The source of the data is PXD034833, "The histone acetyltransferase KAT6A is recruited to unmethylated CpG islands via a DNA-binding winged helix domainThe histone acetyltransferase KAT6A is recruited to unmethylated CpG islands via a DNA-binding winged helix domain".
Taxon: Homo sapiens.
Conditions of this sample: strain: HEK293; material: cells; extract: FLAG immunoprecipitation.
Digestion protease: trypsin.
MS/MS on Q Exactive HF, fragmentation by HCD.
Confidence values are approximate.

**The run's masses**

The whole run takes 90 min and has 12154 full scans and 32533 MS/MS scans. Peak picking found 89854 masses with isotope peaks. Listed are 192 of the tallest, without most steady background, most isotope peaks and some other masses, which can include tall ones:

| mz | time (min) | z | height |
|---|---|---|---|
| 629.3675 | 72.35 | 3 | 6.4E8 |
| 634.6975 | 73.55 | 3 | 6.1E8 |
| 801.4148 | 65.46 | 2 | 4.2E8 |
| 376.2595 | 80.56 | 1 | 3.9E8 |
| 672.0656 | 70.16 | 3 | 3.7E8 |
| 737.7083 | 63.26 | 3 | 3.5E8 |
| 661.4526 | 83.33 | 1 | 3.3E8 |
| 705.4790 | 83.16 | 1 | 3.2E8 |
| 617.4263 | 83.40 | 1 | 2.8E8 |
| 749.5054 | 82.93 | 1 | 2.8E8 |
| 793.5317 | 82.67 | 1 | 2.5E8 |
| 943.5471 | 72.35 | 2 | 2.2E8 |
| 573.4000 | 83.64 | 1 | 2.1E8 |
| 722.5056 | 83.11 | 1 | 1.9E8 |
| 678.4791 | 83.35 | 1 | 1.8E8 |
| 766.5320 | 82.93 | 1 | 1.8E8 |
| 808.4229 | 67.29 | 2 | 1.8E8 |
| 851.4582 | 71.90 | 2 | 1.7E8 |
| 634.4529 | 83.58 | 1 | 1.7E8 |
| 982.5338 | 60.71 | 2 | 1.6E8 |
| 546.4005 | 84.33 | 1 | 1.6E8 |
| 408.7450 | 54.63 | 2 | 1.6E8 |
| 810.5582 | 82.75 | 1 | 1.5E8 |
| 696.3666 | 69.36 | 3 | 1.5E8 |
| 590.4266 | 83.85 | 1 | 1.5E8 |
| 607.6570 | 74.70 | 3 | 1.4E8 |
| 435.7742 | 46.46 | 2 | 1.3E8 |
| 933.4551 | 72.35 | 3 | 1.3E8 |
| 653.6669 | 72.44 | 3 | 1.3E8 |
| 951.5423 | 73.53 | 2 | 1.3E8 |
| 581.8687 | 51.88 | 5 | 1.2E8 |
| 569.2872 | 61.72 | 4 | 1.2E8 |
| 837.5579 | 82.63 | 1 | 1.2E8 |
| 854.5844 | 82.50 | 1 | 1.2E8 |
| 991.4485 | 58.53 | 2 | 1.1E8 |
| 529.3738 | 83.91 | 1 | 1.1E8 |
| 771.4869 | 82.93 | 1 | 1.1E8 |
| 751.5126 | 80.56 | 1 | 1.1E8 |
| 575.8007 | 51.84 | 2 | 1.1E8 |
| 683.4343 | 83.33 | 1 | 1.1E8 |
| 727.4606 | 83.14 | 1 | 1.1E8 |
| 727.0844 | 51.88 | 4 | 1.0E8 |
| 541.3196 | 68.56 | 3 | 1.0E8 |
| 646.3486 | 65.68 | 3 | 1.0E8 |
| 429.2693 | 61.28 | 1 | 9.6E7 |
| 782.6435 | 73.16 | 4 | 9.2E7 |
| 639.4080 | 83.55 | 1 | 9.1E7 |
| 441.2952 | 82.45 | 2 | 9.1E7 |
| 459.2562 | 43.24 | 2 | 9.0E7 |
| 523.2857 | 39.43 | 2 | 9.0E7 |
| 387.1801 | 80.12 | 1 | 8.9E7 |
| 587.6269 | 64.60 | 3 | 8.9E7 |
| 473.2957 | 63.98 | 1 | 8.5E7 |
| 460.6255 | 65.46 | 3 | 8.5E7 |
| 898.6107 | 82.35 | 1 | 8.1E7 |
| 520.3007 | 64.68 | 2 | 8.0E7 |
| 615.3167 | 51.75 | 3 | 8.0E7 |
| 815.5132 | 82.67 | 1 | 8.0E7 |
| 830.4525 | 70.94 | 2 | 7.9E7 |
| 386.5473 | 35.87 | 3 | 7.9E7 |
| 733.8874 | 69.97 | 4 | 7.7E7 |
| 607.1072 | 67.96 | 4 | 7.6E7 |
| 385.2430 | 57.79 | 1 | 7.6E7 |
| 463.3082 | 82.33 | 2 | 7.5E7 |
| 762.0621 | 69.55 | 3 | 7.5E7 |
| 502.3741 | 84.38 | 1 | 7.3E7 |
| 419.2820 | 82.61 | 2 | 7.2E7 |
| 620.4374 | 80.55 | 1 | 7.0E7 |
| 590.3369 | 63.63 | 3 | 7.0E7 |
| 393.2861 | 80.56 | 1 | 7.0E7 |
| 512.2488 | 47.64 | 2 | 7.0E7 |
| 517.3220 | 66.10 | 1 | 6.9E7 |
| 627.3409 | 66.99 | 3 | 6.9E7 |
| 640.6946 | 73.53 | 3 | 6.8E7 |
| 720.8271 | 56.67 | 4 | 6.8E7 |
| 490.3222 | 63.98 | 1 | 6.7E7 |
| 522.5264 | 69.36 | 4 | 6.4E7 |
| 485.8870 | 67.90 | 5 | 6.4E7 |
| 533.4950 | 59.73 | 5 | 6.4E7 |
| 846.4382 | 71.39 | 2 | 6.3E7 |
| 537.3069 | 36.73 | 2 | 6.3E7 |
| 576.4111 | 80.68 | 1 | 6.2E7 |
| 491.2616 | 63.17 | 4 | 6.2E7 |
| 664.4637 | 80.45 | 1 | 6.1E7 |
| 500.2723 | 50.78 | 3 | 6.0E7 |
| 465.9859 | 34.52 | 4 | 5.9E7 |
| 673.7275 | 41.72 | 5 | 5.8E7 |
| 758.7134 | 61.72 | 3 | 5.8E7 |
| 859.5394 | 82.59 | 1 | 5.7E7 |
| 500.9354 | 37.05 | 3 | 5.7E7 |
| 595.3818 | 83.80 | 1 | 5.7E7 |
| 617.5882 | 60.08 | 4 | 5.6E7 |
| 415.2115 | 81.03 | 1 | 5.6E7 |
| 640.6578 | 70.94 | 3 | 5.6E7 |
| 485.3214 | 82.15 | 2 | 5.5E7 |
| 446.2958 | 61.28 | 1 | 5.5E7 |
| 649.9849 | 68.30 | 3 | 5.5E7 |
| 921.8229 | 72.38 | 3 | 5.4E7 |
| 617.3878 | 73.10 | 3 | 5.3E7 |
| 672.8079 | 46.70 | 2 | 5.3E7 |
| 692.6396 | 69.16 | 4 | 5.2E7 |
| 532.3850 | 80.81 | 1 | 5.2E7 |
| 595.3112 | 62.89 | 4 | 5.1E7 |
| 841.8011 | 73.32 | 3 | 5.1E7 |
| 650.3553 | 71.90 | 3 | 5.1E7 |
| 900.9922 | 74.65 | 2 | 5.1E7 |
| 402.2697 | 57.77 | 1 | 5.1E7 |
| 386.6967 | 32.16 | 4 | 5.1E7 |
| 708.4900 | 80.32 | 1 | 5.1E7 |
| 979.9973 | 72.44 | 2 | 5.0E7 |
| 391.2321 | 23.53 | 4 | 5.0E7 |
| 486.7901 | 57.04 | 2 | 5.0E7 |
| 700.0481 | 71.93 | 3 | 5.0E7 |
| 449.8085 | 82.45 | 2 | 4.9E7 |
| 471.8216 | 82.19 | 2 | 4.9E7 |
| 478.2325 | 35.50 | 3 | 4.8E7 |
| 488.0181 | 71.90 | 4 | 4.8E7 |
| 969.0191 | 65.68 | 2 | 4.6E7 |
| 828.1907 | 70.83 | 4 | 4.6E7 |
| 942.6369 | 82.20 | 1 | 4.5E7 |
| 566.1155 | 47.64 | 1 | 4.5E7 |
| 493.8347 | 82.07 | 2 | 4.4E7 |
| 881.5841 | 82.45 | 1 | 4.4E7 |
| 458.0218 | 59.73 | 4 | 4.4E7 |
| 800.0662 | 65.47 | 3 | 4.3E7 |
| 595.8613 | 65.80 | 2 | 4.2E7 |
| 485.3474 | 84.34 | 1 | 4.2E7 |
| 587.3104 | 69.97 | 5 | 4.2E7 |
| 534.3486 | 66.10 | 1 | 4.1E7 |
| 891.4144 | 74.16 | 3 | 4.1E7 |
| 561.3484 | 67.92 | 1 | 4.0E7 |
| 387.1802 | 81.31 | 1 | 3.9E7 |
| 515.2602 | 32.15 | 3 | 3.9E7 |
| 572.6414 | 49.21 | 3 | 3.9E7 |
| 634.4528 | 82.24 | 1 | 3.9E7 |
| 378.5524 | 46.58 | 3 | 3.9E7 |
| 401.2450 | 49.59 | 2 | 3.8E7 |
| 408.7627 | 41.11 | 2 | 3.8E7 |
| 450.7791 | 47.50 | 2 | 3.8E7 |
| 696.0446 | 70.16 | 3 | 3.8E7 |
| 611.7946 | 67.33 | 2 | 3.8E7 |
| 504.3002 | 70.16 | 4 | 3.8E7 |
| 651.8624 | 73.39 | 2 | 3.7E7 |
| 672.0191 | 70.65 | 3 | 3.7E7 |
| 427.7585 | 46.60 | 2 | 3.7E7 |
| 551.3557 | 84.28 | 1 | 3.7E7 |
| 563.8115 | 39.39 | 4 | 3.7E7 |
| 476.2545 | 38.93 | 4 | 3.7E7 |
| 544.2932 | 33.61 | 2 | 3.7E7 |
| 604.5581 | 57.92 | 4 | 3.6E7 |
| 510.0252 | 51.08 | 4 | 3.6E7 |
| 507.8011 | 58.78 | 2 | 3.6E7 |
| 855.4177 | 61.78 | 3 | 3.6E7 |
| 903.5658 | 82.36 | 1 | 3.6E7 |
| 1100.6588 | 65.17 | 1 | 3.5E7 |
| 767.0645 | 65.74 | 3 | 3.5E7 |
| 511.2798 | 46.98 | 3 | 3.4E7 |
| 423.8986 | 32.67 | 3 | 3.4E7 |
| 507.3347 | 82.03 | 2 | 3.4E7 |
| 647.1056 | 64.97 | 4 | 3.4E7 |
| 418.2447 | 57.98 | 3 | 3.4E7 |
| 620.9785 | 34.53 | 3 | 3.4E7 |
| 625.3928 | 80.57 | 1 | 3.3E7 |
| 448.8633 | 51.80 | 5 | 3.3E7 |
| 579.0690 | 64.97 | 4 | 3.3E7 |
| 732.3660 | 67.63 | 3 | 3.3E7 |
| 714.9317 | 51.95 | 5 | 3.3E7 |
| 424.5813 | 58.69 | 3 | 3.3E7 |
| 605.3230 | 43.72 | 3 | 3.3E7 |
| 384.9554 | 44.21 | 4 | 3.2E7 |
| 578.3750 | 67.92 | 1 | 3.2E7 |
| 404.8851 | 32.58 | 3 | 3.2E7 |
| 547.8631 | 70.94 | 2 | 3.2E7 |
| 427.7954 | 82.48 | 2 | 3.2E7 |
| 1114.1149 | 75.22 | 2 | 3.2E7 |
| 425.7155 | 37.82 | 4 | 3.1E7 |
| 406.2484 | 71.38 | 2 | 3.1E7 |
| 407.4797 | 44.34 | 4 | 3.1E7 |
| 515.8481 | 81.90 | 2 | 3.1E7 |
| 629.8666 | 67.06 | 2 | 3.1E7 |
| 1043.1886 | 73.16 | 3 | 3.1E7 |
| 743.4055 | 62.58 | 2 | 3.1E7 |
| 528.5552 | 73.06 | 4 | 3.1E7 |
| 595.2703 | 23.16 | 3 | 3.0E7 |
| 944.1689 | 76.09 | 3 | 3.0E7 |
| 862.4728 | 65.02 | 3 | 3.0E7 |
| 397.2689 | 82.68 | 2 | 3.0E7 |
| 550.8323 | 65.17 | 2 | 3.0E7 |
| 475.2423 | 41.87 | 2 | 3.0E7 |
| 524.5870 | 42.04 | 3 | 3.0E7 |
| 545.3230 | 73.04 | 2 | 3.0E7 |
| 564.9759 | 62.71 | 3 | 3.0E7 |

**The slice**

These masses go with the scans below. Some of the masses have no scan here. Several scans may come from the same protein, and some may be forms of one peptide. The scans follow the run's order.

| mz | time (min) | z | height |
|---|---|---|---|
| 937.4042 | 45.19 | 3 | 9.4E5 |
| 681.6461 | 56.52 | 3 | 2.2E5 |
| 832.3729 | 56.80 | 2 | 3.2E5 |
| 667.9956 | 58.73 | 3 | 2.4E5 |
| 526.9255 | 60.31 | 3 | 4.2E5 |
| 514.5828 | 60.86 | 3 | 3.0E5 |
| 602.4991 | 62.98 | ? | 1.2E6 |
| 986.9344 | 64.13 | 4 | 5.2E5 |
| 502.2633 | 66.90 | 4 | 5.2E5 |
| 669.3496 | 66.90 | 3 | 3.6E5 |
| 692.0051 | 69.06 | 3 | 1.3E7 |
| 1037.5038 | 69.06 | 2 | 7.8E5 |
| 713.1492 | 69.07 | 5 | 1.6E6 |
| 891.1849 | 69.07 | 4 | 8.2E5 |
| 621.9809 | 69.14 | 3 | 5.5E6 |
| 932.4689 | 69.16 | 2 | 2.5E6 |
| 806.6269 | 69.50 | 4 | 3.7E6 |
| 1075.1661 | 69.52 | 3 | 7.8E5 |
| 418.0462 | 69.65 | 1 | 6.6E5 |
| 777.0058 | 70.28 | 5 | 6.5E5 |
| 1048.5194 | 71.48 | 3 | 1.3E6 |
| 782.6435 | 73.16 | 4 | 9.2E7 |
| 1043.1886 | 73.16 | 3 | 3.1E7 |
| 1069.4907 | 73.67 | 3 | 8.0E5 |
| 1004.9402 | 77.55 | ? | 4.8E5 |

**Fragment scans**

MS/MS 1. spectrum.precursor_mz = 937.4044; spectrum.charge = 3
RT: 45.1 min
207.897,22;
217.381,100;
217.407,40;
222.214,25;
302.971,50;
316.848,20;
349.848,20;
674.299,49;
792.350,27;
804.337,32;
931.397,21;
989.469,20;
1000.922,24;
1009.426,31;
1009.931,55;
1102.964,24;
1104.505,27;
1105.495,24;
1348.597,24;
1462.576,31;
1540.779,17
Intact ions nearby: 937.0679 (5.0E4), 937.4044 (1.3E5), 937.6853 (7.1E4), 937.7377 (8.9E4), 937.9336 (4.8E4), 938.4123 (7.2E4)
Peptide: KSSTSDWPTDNQDGWDGKQENEER at M+1
Reliability: 75%
Lower-ranked matches: KSSTSDWPTDN[+0.9840]QDGWDGKQENEER (confidence 10%); anything else (confidence 15%)
The extra dalton could be deamidation or an isotope peak.
Labelled peaks under the best match:
674.299	b12 2+
792.350	b7
804.337	y6
931.397	prec-NH3 3+
989.469	y8
1000.922	y17-NH3 2+
1009.426	y17 2+
1009.931	y17 2+ M+1
1104.505	y9
1105.495	b10

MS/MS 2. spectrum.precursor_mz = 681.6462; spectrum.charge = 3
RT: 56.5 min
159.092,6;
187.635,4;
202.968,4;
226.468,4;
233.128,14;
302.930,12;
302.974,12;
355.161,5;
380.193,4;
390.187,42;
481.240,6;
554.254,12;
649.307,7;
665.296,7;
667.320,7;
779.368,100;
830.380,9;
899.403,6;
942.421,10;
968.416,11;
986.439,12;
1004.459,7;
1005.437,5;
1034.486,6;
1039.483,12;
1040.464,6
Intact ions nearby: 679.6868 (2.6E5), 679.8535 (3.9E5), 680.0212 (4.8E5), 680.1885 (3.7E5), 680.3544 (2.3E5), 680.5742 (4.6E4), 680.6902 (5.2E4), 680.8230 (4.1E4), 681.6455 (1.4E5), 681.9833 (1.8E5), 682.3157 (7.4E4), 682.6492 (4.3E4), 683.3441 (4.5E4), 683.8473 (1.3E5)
Peptide: EIHTWYSSPYPQEYSR
Reliability: 99%
Labelled peaks:
159.092	imm W
355.161	internal PQE
380.193	b3
390.187	y6 2+
481.240	b4
554.254	y4
649.307	b5-H2O
665.296	y5-NH3
667.320	b5
779.368	y6
830.380	b6
899.403	b7-H2O
942.421	y7
986.439	b8-H2O
1004.459	b8
1039.483	y8

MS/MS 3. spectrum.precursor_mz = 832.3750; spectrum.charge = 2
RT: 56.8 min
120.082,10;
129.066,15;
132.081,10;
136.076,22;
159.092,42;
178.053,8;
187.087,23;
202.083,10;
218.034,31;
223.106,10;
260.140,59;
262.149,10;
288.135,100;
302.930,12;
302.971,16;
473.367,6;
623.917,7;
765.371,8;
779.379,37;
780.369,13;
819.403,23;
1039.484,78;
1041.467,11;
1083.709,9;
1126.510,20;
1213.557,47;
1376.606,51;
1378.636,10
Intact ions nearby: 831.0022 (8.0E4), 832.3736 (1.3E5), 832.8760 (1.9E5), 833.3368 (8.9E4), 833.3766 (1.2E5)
Against scan 2, this peptide measures about 379.18 Da lighter. The peaks in common include scan 2's y6 and y8. Moved by the same mass: that scan's b5 to 288.135 (b2 here).
Peptide: TWYSSPYPQEYSR
Reliability: 99%
Labelled peaks:
136.076	imm Y
159.092	imm W
260.140	a2
262.149	y2
288.135	b2
779.379	y6
1039.484	y8
1126.510	y9
1213.557	y10
1376.606	y11

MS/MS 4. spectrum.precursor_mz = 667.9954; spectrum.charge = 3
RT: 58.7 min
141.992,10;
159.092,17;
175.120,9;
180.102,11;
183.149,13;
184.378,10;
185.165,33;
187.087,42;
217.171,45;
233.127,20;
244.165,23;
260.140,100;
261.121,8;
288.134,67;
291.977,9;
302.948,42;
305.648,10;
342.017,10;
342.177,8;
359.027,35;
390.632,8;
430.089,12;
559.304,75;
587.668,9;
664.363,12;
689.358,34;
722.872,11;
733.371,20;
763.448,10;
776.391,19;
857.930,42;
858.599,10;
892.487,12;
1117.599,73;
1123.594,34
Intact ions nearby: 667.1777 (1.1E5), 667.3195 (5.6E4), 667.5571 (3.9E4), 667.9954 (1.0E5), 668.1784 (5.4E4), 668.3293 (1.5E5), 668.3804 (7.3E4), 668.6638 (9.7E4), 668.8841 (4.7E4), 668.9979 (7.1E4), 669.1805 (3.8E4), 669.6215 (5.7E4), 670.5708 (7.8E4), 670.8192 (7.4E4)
Peptide: TWYSSPYPQEYSRLPK
Reliability: 90%
Labelled peaks:
159.092	imm W
233.127	internal PY-CO
244.165	y2
260.140	a2
261.121	internal PY
288.134	b2
559.304	y9 2+
689.358	y11 2+
763.448	y6
776.391	y13 2+
857.930	y14 2+
892.487	y7
1117.599	y9

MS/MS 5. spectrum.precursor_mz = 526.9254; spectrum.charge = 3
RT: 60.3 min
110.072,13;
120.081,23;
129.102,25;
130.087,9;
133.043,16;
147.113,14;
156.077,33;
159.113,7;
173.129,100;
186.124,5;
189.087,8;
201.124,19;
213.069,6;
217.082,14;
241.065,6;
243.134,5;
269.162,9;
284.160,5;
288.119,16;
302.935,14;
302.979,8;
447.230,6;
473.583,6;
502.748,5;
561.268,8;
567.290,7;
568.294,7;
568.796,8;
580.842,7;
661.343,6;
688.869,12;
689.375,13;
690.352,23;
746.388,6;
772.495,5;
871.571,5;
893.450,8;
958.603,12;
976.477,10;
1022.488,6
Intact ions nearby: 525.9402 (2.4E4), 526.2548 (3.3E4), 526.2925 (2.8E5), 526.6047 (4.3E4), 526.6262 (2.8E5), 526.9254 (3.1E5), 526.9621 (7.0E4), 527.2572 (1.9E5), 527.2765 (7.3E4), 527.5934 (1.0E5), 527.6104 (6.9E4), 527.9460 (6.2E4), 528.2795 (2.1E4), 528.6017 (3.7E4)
Peptide: C[+57.0215]PSVIEFGKYEIH
Reliability: 99%
Labelled peaks:
110.072	imm H
120.081	imm F
133.043	a1
156.077	y1
269.162	y2
284.160	internal PSV
447.230	y7 2+
473.583	y12 3+
502.748	y8-H2O 2+
561.268	y4
568.294	y9 2+
568.796	y9 2+ M+1
661.343	y11 2+
746.388	y6
893.450	y7
1022.488	y8

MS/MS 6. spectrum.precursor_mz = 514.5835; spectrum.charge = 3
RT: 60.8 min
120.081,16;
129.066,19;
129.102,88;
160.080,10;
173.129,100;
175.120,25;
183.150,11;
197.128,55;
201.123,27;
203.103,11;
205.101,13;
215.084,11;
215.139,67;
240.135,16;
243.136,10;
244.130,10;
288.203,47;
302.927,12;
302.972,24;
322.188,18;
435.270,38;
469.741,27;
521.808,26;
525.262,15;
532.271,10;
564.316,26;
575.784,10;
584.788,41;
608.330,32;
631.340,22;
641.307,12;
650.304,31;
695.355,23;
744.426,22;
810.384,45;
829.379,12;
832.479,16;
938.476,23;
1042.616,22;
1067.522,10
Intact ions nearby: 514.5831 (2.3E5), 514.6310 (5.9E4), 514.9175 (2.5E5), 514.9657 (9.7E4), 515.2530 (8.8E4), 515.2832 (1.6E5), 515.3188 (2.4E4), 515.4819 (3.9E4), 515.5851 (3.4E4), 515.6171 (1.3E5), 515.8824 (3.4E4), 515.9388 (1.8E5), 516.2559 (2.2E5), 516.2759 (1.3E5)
Peptide: EIMTEKDMELFR
Reliability: 99%
Labelled peaks:
120.081	imm F
175.120	y1
215.139	a2
243.136	b2
244.130	internal KD
322.188	y2
435.270	y3
469.741	y7 2+
525.262	y8-H2O 2+
564.316	y4
575.784	y9-H2O 2+
584.788	y9 2+
641.307	y10-H2O 2+
650.304	y10 2+
695.355	y5
810.384	y6
829.379	b7-H2O
938.476	y7
1067.522	y8

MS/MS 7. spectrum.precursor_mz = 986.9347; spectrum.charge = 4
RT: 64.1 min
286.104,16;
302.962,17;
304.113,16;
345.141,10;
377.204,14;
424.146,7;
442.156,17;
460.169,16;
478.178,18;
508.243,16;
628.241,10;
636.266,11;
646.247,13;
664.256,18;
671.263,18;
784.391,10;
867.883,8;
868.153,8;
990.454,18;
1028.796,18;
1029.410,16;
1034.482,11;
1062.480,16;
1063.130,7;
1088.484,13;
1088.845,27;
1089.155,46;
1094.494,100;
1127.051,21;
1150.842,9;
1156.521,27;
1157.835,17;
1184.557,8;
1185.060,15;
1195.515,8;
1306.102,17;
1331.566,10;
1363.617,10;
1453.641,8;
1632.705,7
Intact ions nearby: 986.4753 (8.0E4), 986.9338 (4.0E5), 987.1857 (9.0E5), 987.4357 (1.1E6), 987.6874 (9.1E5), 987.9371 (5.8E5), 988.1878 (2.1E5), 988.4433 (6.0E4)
Peptide: SSTSDWPTDNQDGWDGKQENEERLFGSQEIMTEK
Reliability: 90%
Labelled peaks:
286.104	internal TSD-H2O
304.113	internal TSD
345.141	b4-H2O
377.204	y3
460.169	b5-H2O
478.178	b5
508.243	y4
636.266	a6
646.247	b6-H2O
664.256	b6
671.263	internal PTDNQD
784.391	y13 2+
1034.482	y17 2+
1094.494	y28 3+
1127.051	y19 2+
1156.521	y29 3+
1184.557	y20 2+
1185.060	y20 2+ M+1
1306.102	y22 2+
1363.617	y23 2+
1632.705	y28-NH3 2+

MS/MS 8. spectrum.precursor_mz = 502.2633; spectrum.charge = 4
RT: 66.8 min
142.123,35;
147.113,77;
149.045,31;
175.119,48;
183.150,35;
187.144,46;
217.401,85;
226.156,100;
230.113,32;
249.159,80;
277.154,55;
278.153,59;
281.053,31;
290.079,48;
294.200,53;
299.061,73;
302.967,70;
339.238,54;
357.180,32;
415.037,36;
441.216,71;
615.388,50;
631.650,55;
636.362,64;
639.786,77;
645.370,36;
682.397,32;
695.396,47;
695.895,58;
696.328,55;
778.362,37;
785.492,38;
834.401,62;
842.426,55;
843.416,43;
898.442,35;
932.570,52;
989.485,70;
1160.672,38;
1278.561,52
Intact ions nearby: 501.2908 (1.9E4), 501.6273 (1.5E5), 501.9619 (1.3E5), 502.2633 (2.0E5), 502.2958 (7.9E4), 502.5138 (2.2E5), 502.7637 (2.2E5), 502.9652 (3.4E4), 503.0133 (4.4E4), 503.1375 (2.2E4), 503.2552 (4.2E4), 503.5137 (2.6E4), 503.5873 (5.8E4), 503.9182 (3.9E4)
Peptide: LPKLYLC[+57.0215]EFC[+57.0215]LKYMK
Reliability: 99%
Labelled peaks:
147.113	y1
183.150	a2
278.153	y2
339.238	b3
441.216	y3
615.388	b5
631.650	y14 3+
639.786	y9 2+
682.397	y5
696.328	y10 2+
834.401	y12 2+
842.426	y6
898.442	y13 2+
989.485	y7
1278.561	y9

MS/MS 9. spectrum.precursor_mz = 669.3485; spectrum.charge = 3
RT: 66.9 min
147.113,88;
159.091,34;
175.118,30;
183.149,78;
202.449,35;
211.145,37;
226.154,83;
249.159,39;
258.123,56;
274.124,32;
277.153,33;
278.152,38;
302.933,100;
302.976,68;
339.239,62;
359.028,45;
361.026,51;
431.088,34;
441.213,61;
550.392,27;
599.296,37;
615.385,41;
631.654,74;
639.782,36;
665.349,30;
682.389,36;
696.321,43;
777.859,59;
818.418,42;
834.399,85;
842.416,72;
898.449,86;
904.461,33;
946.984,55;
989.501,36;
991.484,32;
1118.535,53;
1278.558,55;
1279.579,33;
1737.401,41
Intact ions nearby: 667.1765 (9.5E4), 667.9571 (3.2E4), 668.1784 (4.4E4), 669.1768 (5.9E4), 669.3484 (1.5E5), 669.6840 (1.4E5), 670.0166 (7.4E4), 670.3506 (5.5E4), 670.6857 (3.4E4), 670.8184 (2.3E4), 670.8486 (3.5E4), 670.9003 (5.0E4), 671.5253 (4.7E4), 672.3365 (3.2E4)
Same neutral mass as scan 8, at another charge and at about the same time. Shared peaks include scan 8's y6, y7, y9, y9 2+, y10 2+, y12 2+, y13 2+ and y14 3+.
Peptide: LPKLYLC[+57.0215]EFC[+57.0215]LKYMK
Reliability: 99%
Labelled peaks:
147.113	y1
183.149	a2
211.145	b2
226.154	internal PK
249.159	internal LY-CO
274.124	internal LC[+57.0215]
277.153	internal LY
278.152	y2
339.239	b3
441.213	y3
615.385	b5
631.654	y14 3+
639.782	y9 2+
682.389	y5
696.321	y10 2+
777.859	y11 2+
834.399	y12 2+
842.416	y6
898.449	y13 2+
946.984	y14 2+
989.501	y7
1118.535	y8
1278.558	y9

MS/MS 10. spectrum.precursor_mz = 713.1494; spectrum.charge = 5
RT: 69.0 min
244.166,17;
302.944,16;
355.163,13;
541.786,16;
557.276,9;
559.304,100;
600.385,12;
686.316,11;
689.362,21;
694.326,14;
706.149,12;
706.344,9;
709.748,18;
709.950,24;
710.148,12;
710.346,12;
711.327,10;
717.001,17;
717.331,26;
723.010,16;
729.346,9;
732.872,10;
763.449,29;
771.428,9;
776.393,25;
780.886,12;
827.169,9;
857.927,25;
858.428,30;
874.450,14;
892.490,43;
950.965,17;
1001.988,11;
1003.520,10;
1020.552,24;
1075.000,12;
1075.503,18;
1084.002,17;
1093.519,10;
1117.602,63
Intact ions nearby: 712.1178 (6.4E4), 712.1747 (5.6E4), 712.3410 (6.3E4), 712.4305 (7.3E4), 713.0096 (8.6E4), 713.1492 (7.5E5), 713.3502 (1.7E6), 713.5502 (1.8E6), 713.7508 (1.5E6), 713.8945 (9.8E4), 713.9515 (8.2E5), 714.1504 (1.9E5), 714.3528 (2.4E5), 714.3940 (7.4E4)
Compared with scan 4, this peptide measures about 1559.75 Da heavier. Shared peaks include that scan's y2, y6, y7, y9, y9 2+, y11 2+, y13 2+ and y14 2+.
Peptide: C[+57.0215]PSVIEFGKYEIHTWYSSPYPQEYSRLPK
Reliability: 99%
Labelled peaks:
244.166	y2
355.163	internal PQE
557.276	b5
559.304	y9 2+
600.385	y5
686.316	b6
689.362	y11 2+
709.748	prec-NH3 5+
709.950	prec-NH3 5+ M+1
710.148	prec-NH3 5+ M+2
710.346	prec-NH3 5+ M+3
732.872	y12 2+
763.449	y6
776.393	y13 2+
780.886	b13 2+
857.927	y14 2+
858.428	y14 2+ M+1
892.490	y7
950.965	y15 2+
1003.520	y8-NH3
1020.552	y8
1084.002	b18-H2O 2+
1117.602	y9

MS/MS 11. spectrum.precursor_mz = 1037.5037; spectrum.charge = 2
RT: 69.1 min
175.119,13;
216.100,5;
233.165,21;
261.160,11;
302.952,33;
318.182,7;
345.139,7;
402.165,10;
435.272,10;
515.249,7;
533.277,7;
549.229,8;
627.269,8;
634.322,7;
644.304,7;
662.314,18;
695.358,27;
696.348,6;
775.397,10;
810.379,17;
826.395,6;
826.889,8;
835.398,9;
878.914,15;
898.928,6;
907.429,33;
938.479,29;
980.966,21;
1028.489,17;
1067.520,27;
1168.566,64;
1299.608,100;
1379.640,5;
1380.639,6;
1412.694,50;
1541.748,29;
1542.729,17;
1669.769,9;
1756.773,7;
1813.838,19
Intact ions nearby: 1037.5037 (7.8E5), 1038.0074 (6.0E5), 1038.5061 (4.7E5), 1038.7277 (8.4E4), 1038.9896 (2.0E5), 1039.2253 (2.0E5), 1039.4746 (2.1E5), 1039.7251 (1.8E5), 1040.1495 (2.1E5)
Against scan 6, the neutral mass is about 532.26 Da heavier. Recurring here: that scan's y1, y3, y5, y6, y7 and y8. Shifted by that mass: scan 6's b2 to 775.397 (b7 here).
Peptide: LFGSQEIMTEKDMELFR
Reliability: 99%
Labelled peaks:
175.119	y1
216.100	internal SQ
233.165	a2
261.160	b2
318.182	b3
345.139	internal SQE
402.165	internal GSQE
435.272	y3
533.277	b5
634.322	a6
644.304	b6-H2O
662.314	b6
695.358	y5
775.397	b7
810.379	y6
826.395	y13-H2O 2+
826.889	y13-NH3 2+
835.398	y13 2+
878.914	y14 2+
907.429	y15 2+
938.479	y7
980.966	y16 2+
1028.489	prec-H2O 2+
1067.520	y8
1168.566	y9
1299.608	y10
1379.640	b12
1380.639	b12 M+1
1412.694	y11
1541.748	y12
1669.769	y13
1813.838	y15

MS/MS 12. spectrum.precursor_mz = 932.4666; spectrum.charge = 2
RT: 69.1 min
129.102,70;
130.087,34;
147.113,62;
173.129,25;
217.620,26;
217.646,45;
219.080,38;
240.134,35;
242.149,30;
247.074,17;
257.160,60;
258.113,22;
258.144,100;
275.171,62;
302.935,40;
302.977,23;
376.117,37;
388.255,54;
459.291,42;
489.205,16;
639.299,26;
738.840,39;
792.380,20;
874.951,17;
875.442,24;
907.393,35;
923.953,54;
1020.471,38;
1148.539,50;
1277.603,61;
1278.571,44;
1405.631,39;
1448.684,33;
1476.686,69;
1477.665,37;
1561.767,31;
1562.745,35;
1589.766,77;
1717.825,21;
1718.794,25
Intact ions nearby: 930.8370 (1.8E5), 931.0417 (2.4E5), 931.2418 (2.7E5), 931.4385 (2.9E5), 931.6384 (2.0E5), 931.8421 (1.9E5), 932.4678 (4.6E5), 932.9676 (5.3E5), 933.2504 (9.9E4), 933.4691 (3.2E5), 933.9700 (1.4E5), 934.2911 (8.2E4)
Peptide: DMELFRDIQEQALQK
Reliability: 99%
Labelled peaks:
129.102	y1-H2O
130.087	y1-NH3
147.113	y1
219.080	a2
242.149	internal IQ
247.074	b2
257.160	y2-H2O
258.144	y2-NH3
275.171	y2
376.117	b3
388.255	y3
459.291	y4
489.205	b4
639.299	b10 2+
738.840	b12 2+
792.380	b6
874.951	y14 2+
907.393	b7
923.953	prec-NH3 2+
1020.471	b8
1148.539	b9
1277.603	b10
1405.631	b11
1448.684	a12
1476.686	b12
1561.767	a13
1589.766	b13
1717.825	b14

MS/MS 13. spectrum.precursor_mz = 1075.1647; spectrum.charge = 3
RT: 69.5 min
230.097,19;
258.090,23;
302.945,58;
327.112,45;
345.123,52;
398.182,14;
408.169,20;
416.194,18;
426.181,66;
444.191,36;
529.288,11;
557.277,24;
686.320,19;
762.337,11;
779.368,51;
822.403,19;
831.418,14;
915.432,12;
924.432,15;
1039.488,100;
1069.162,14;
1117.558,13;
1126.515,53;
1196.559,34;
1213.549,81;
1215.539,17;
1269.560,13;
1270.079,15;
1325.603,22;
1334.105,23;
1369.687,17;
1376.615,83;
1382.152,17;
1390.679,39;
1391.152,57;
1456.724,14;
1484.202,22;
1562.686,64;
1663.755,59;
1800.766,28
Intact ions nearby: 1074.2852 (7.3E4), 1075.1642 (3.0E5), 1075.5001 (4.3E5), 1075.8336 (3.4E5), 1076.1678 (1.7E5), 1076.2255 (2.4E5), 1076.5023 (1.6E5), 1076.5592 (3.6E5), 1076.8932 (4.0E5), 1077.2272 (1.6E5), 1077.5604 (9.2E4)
Relative to scan 10, the neutral mass is about 338.24 Da lighter. Recurring here: scan 10's b5 and b6. Moved by the same mass: that scan's y9 to 779.368 (y6 here).
Peptide: C[+57.0215]PSVIEFGKYEIHTWYSSPYPQEYSR
Reliability: 99%
Labelled peaks:
230.097	a2
258.090	b2
327.112	b3-H2O
345.123	b3
416.194	a4
426.181	b4-H2O
444.191	b4
557.277	b5
686.320	b6
762.337	y6-NH3
779.368	y6
822.403	b14-H2O 2+
831.418	b14 2+
915.432	b15-H2O 2+
924.432	b15 2+
1039.488	y8
1069.162	prec-H2O 3+
1126.515	y9
1213.549	y10
1325.603	y21-NH3 2+
1334.105	y21 2+
1376.615	y11
1382.152	y22-NH3 2+
1390.679	y22 2+
1391.152	b23-H2O 2+
1562.686	y12
1663.755	y13
1800.766	y14

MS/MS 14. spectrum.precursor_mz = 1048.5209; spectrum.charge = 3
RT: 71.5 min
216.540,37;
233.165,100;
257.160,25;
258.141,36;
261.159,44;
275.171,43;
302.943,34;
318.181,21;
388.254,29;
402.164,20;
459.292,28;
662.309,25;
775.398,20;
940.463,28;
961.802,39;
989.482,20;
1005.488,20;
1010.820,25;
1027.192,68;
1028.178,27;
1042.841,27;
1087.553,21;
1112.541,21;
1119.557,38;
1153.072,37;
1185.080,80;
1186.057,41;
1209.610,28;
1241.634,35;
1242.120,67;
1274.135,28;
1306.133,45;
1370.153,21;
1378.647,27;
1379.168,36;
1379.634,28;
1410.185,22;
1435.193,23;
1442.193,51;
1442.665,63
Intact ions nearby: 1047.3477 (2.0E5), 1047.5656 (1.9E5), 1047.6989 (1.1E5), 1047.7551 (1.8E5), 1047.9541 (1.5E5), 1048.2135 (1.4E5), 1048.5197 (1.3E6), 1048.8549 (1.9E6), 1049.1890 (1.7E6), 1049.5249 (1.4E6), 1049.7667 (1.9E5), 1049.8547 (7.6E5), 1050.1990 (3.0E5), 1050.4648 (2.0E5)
Relative to scan 11, the neutral mass is about 1069.55 Da heavier. Recurring here: scan 11's b2, b3, b6, b7 and b12. Moved by the same mass, divided by the ion's charge: scan 11's y13 2+ to 1370.153 (y22 2+ here), y15 2+ to 1442.193 (y24 2+ here).
Peptide: LFGSQEIMTEKDM[+15.9949]ELFRDIQEQALQK
Reliability: 90%
Labelled peaks:
233.165	a2
257.160	y2-H2O
258.141	y2-NH3
261.159	b2
275.171	y2
318.181	b3
388.254	y3
402.164	internal GSQE
459.292	y4
662.309	b6
775.398	b7
940.463	y15 2+
961.802	y24 3+
989.482	b9-H2O
1010.820	y25 3+
1042.841	prec-NH3 3+
1087.553	y18-CH4SO 2+
1119.557	y18 2+
1153.072	y19-CH4SO 2+
1185.080	y19 2+
1241.634	y20 2+
1274.135	y21-CH4SO 2+
1306.133	y21 2+
1370.153	y22 2+
1378.647	b23 2+
1379.634	b12
1435.193	b24 2+
1442.193	y24 2+

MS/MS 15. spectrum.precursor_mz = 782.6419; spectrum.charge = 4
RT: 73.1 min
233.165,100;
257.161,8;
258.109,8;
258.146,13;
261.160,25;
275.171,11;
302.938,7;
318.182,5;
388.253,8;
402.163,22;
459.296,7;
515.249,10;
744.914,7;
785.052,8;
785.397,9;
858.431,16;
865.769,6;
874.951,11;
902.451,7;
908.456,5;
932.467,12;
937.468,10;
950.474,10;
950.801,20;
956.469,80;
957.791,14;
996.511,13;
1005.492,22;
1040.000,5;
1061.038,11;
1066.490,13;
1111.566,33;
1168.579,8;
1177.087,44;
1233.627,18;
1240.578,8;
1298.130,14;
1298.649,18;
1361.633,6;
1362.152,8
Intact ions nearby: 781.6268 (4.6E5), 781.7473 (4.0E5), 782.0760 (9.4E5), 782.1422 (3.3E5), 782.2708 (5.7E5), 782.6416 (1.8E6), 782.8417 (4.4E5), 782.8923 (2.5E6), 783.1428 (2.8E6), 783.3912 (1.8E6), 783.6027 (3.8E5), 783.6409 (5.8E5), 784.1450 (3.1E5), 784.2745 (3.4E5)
Compared with scan 14, the neutral mass is about 16.00 Da lighter. Shared peaks include scan 14's b2, b3, y2, y3 and y4. Shifted by that mass, divided by the ion's charge: that scan's y15 2+ to 932.467, y18 2+ to 1111.566, y19 2+ to 1177.087, y20 2+ to 1233.627, y21 2+ to 1298.130.
Peptide: LFGSQEIMTEKDMELFRDIQEQALQK
Reliability: 99%
Labelled peaks:
233.165	a2
257.161	y2-H2O
258.109	internal QE
258.146	y2-NH3
261.160	b2
275.171	y2
318.182	b3
388.253	y3
402.163	internal GSQE
459.296	y4
744.914	y12 2+
785.052	y19 3+
865.769	y21 3+
874.951	y14 2+
908.456	y22 3+
932.467	y15 2+
937.468	y23 3+
956.469	y24 3+
996.511	y16 2+
1005.492	y25 3+
1061.038	y17 2+
1111.566	y18 2+
1168.579	y19-NH3 2+
1177.087	y19 2+
1233.627	y20 2+
1298.130	y21 2+
1361.633	b12-H2O
1362.152	y22 2+

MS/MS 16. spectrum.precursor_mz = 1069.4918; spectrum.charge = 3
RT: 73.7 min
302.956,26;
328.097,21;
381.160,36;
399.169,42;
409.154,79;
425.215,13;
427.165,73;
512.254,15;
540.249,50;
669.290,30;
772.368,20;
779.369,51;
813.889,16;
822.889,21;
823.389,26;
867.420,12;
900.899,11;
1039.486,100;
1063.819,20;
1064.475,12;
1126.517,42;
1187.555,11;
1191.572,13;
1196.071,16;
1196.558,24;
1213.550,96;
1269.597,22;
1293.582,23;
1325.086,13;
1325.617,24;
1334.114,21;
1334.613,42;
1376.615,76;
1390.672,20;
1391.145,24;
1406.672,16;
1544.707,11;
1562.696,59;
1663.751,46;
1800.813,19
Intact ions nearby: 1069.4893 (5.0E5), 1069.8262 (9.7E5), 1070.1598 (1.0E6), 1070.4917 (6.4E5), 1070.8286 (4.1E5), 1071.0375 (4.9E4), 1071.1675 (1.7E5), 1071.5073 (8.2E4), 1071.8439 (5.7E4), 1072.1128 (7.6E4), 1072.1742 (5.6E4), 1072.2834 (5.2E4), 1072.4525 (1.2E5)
Compared with scan 13, this peptide measures about 17.02 Da lighter. Shared peaks include scan 13's y8, y9, y10, y11, y12, y13, y21 2+ and y22 2+. Moved by the same mass: that scan's b3 to 328.097, b4 to 427.165, b5 to 540.249, b6 to 669.290.
Peptide: C[+39.9949]PSVIEFGKYEIHTWYSSPYPQEYSR
Reliability: 70%
Lower-ranked matches: anything else (confidence 30%)
Labelled peaks:
328.097	b3
399.169	a4
409.154	b4-H2O
425.215	y3
427.165	b4
512.254	a5
540.249	b5
669.290	b6
772.368	b13 2+
779.369	y6
813.889	b14-H2O 2+
822.889	b14 2+
823.389	b14 2+ M+1
900.899	y14 2+
1039.486	y8
1063.819	prec-NH3 3+
1126.517	y9
1187.555	y19-NH3 2+
1196.071	y19 2+
1213.550	y10
1269.597	y20 2+
1293.582	b11
1334.114	y21 2+
1334.613	y21 2+ M+1
1376.615	y11
1390.672	y22 2+
1406.672	b12
1562.696	y12
1663.751	y13
1800.813	y14

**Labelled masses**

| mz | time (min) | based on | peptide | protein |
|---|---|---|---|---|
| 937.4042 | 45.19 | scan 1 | KSSTSDWPTDNQDGWDGKQENEER at M+1 (uncertain) | KAT6A |
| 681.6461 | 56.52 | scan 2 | EIHTWYSSPYPQEYSR | KAT6A |
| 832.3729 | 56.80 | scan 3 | TWYSSPYPQEYSR | KAT6A |
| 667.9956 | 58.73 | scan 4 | TWYSSPYPQEYSRLPK | KAT6A |
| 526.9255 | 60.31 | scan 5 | C[+57.0215]PSVIEFGKYEIH | KAT6A |
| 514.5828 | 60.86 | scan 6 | EIMTEKDMELFR | KAT6A |
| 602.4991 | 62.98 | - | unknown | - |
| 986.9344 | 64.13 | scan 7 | SSTSDWPTDNQDGWDGKQENEERLFGSQEIMTEK | KAT6A |
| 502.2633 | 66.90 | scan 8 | LPKLYLC[+57.0215]EFC[+57.0215]LKYMK | KAT6A (or a close relative) |
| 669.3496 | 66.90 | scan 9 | LPKLYLC[+57.0215]EFC[+57.0215]LKYMK | KAT6A (or a close relative) |
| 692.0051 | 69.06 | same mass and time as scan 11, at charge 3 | LFGSQEIMTEKDMELFR | KAT6A |
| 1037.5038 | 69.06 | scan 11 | LFGSQEIMTEKDMELFR | KAT6A |
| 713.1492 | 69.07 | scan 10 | C[+57.0215]PSVIEFGKYEIHTWYSSPYPQEYSRLPK | KAT6A |
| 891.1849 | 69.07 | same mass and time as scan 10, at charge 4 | C[+57.0215]PSVIEFGKYEIHTWYSSPYPQEYSRLPK | KAT6A |
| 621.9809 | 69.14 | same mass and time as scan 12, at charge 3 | DMELFRDIQEQALQK | KAT6A |
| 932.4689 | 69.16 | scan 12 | DMELFRDIQEQALQK | KAT6A |
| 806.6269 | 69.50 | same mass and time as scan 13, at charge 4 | C[+57.0215]PSVIEFGKYEIHTWYSSPYPQEYSR | KAT6A |
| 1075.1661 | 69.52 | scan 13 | C[+57.0215]PSVIEFGKYEIHTWYSSPYPQEYSR | KAT6A |
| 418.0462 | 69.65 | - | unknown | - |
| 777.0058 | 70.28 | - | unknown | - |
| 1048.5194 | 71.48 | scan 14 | LFGSQEIMTEKDM[+15.9949]ELFRDIQEQALQK | KAT6A |
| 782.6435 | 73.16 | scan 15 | LFGSQEIMTEKDMELFRDIQEQALQK | KAT6A |
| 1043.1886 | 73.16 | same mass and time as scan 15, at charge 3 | LFGSQEIMTEKDMELFRDIQEQALQK | KAT6A |
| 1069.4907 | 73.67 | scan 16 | C[+39.9949]PSVIEFGKYEIHTWYSSPYPQEYSR (uncertain) | KAT6A, if the peptide is right |
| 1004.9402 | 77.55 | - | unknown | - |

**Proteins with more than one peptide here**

- Scans 1, 2, 3, 4, 5, 6, 7, 8, 9, 10, 11, 12, 13, 14 and 15: 13 peptides of Histone acetyltransferase KAT6A (KAT6A, Q92794). These scans cover residues 446-495 and 508-548 of its 2004 residues. 1 of the peptides could also come from a close relative. Scan 16 may belong here too.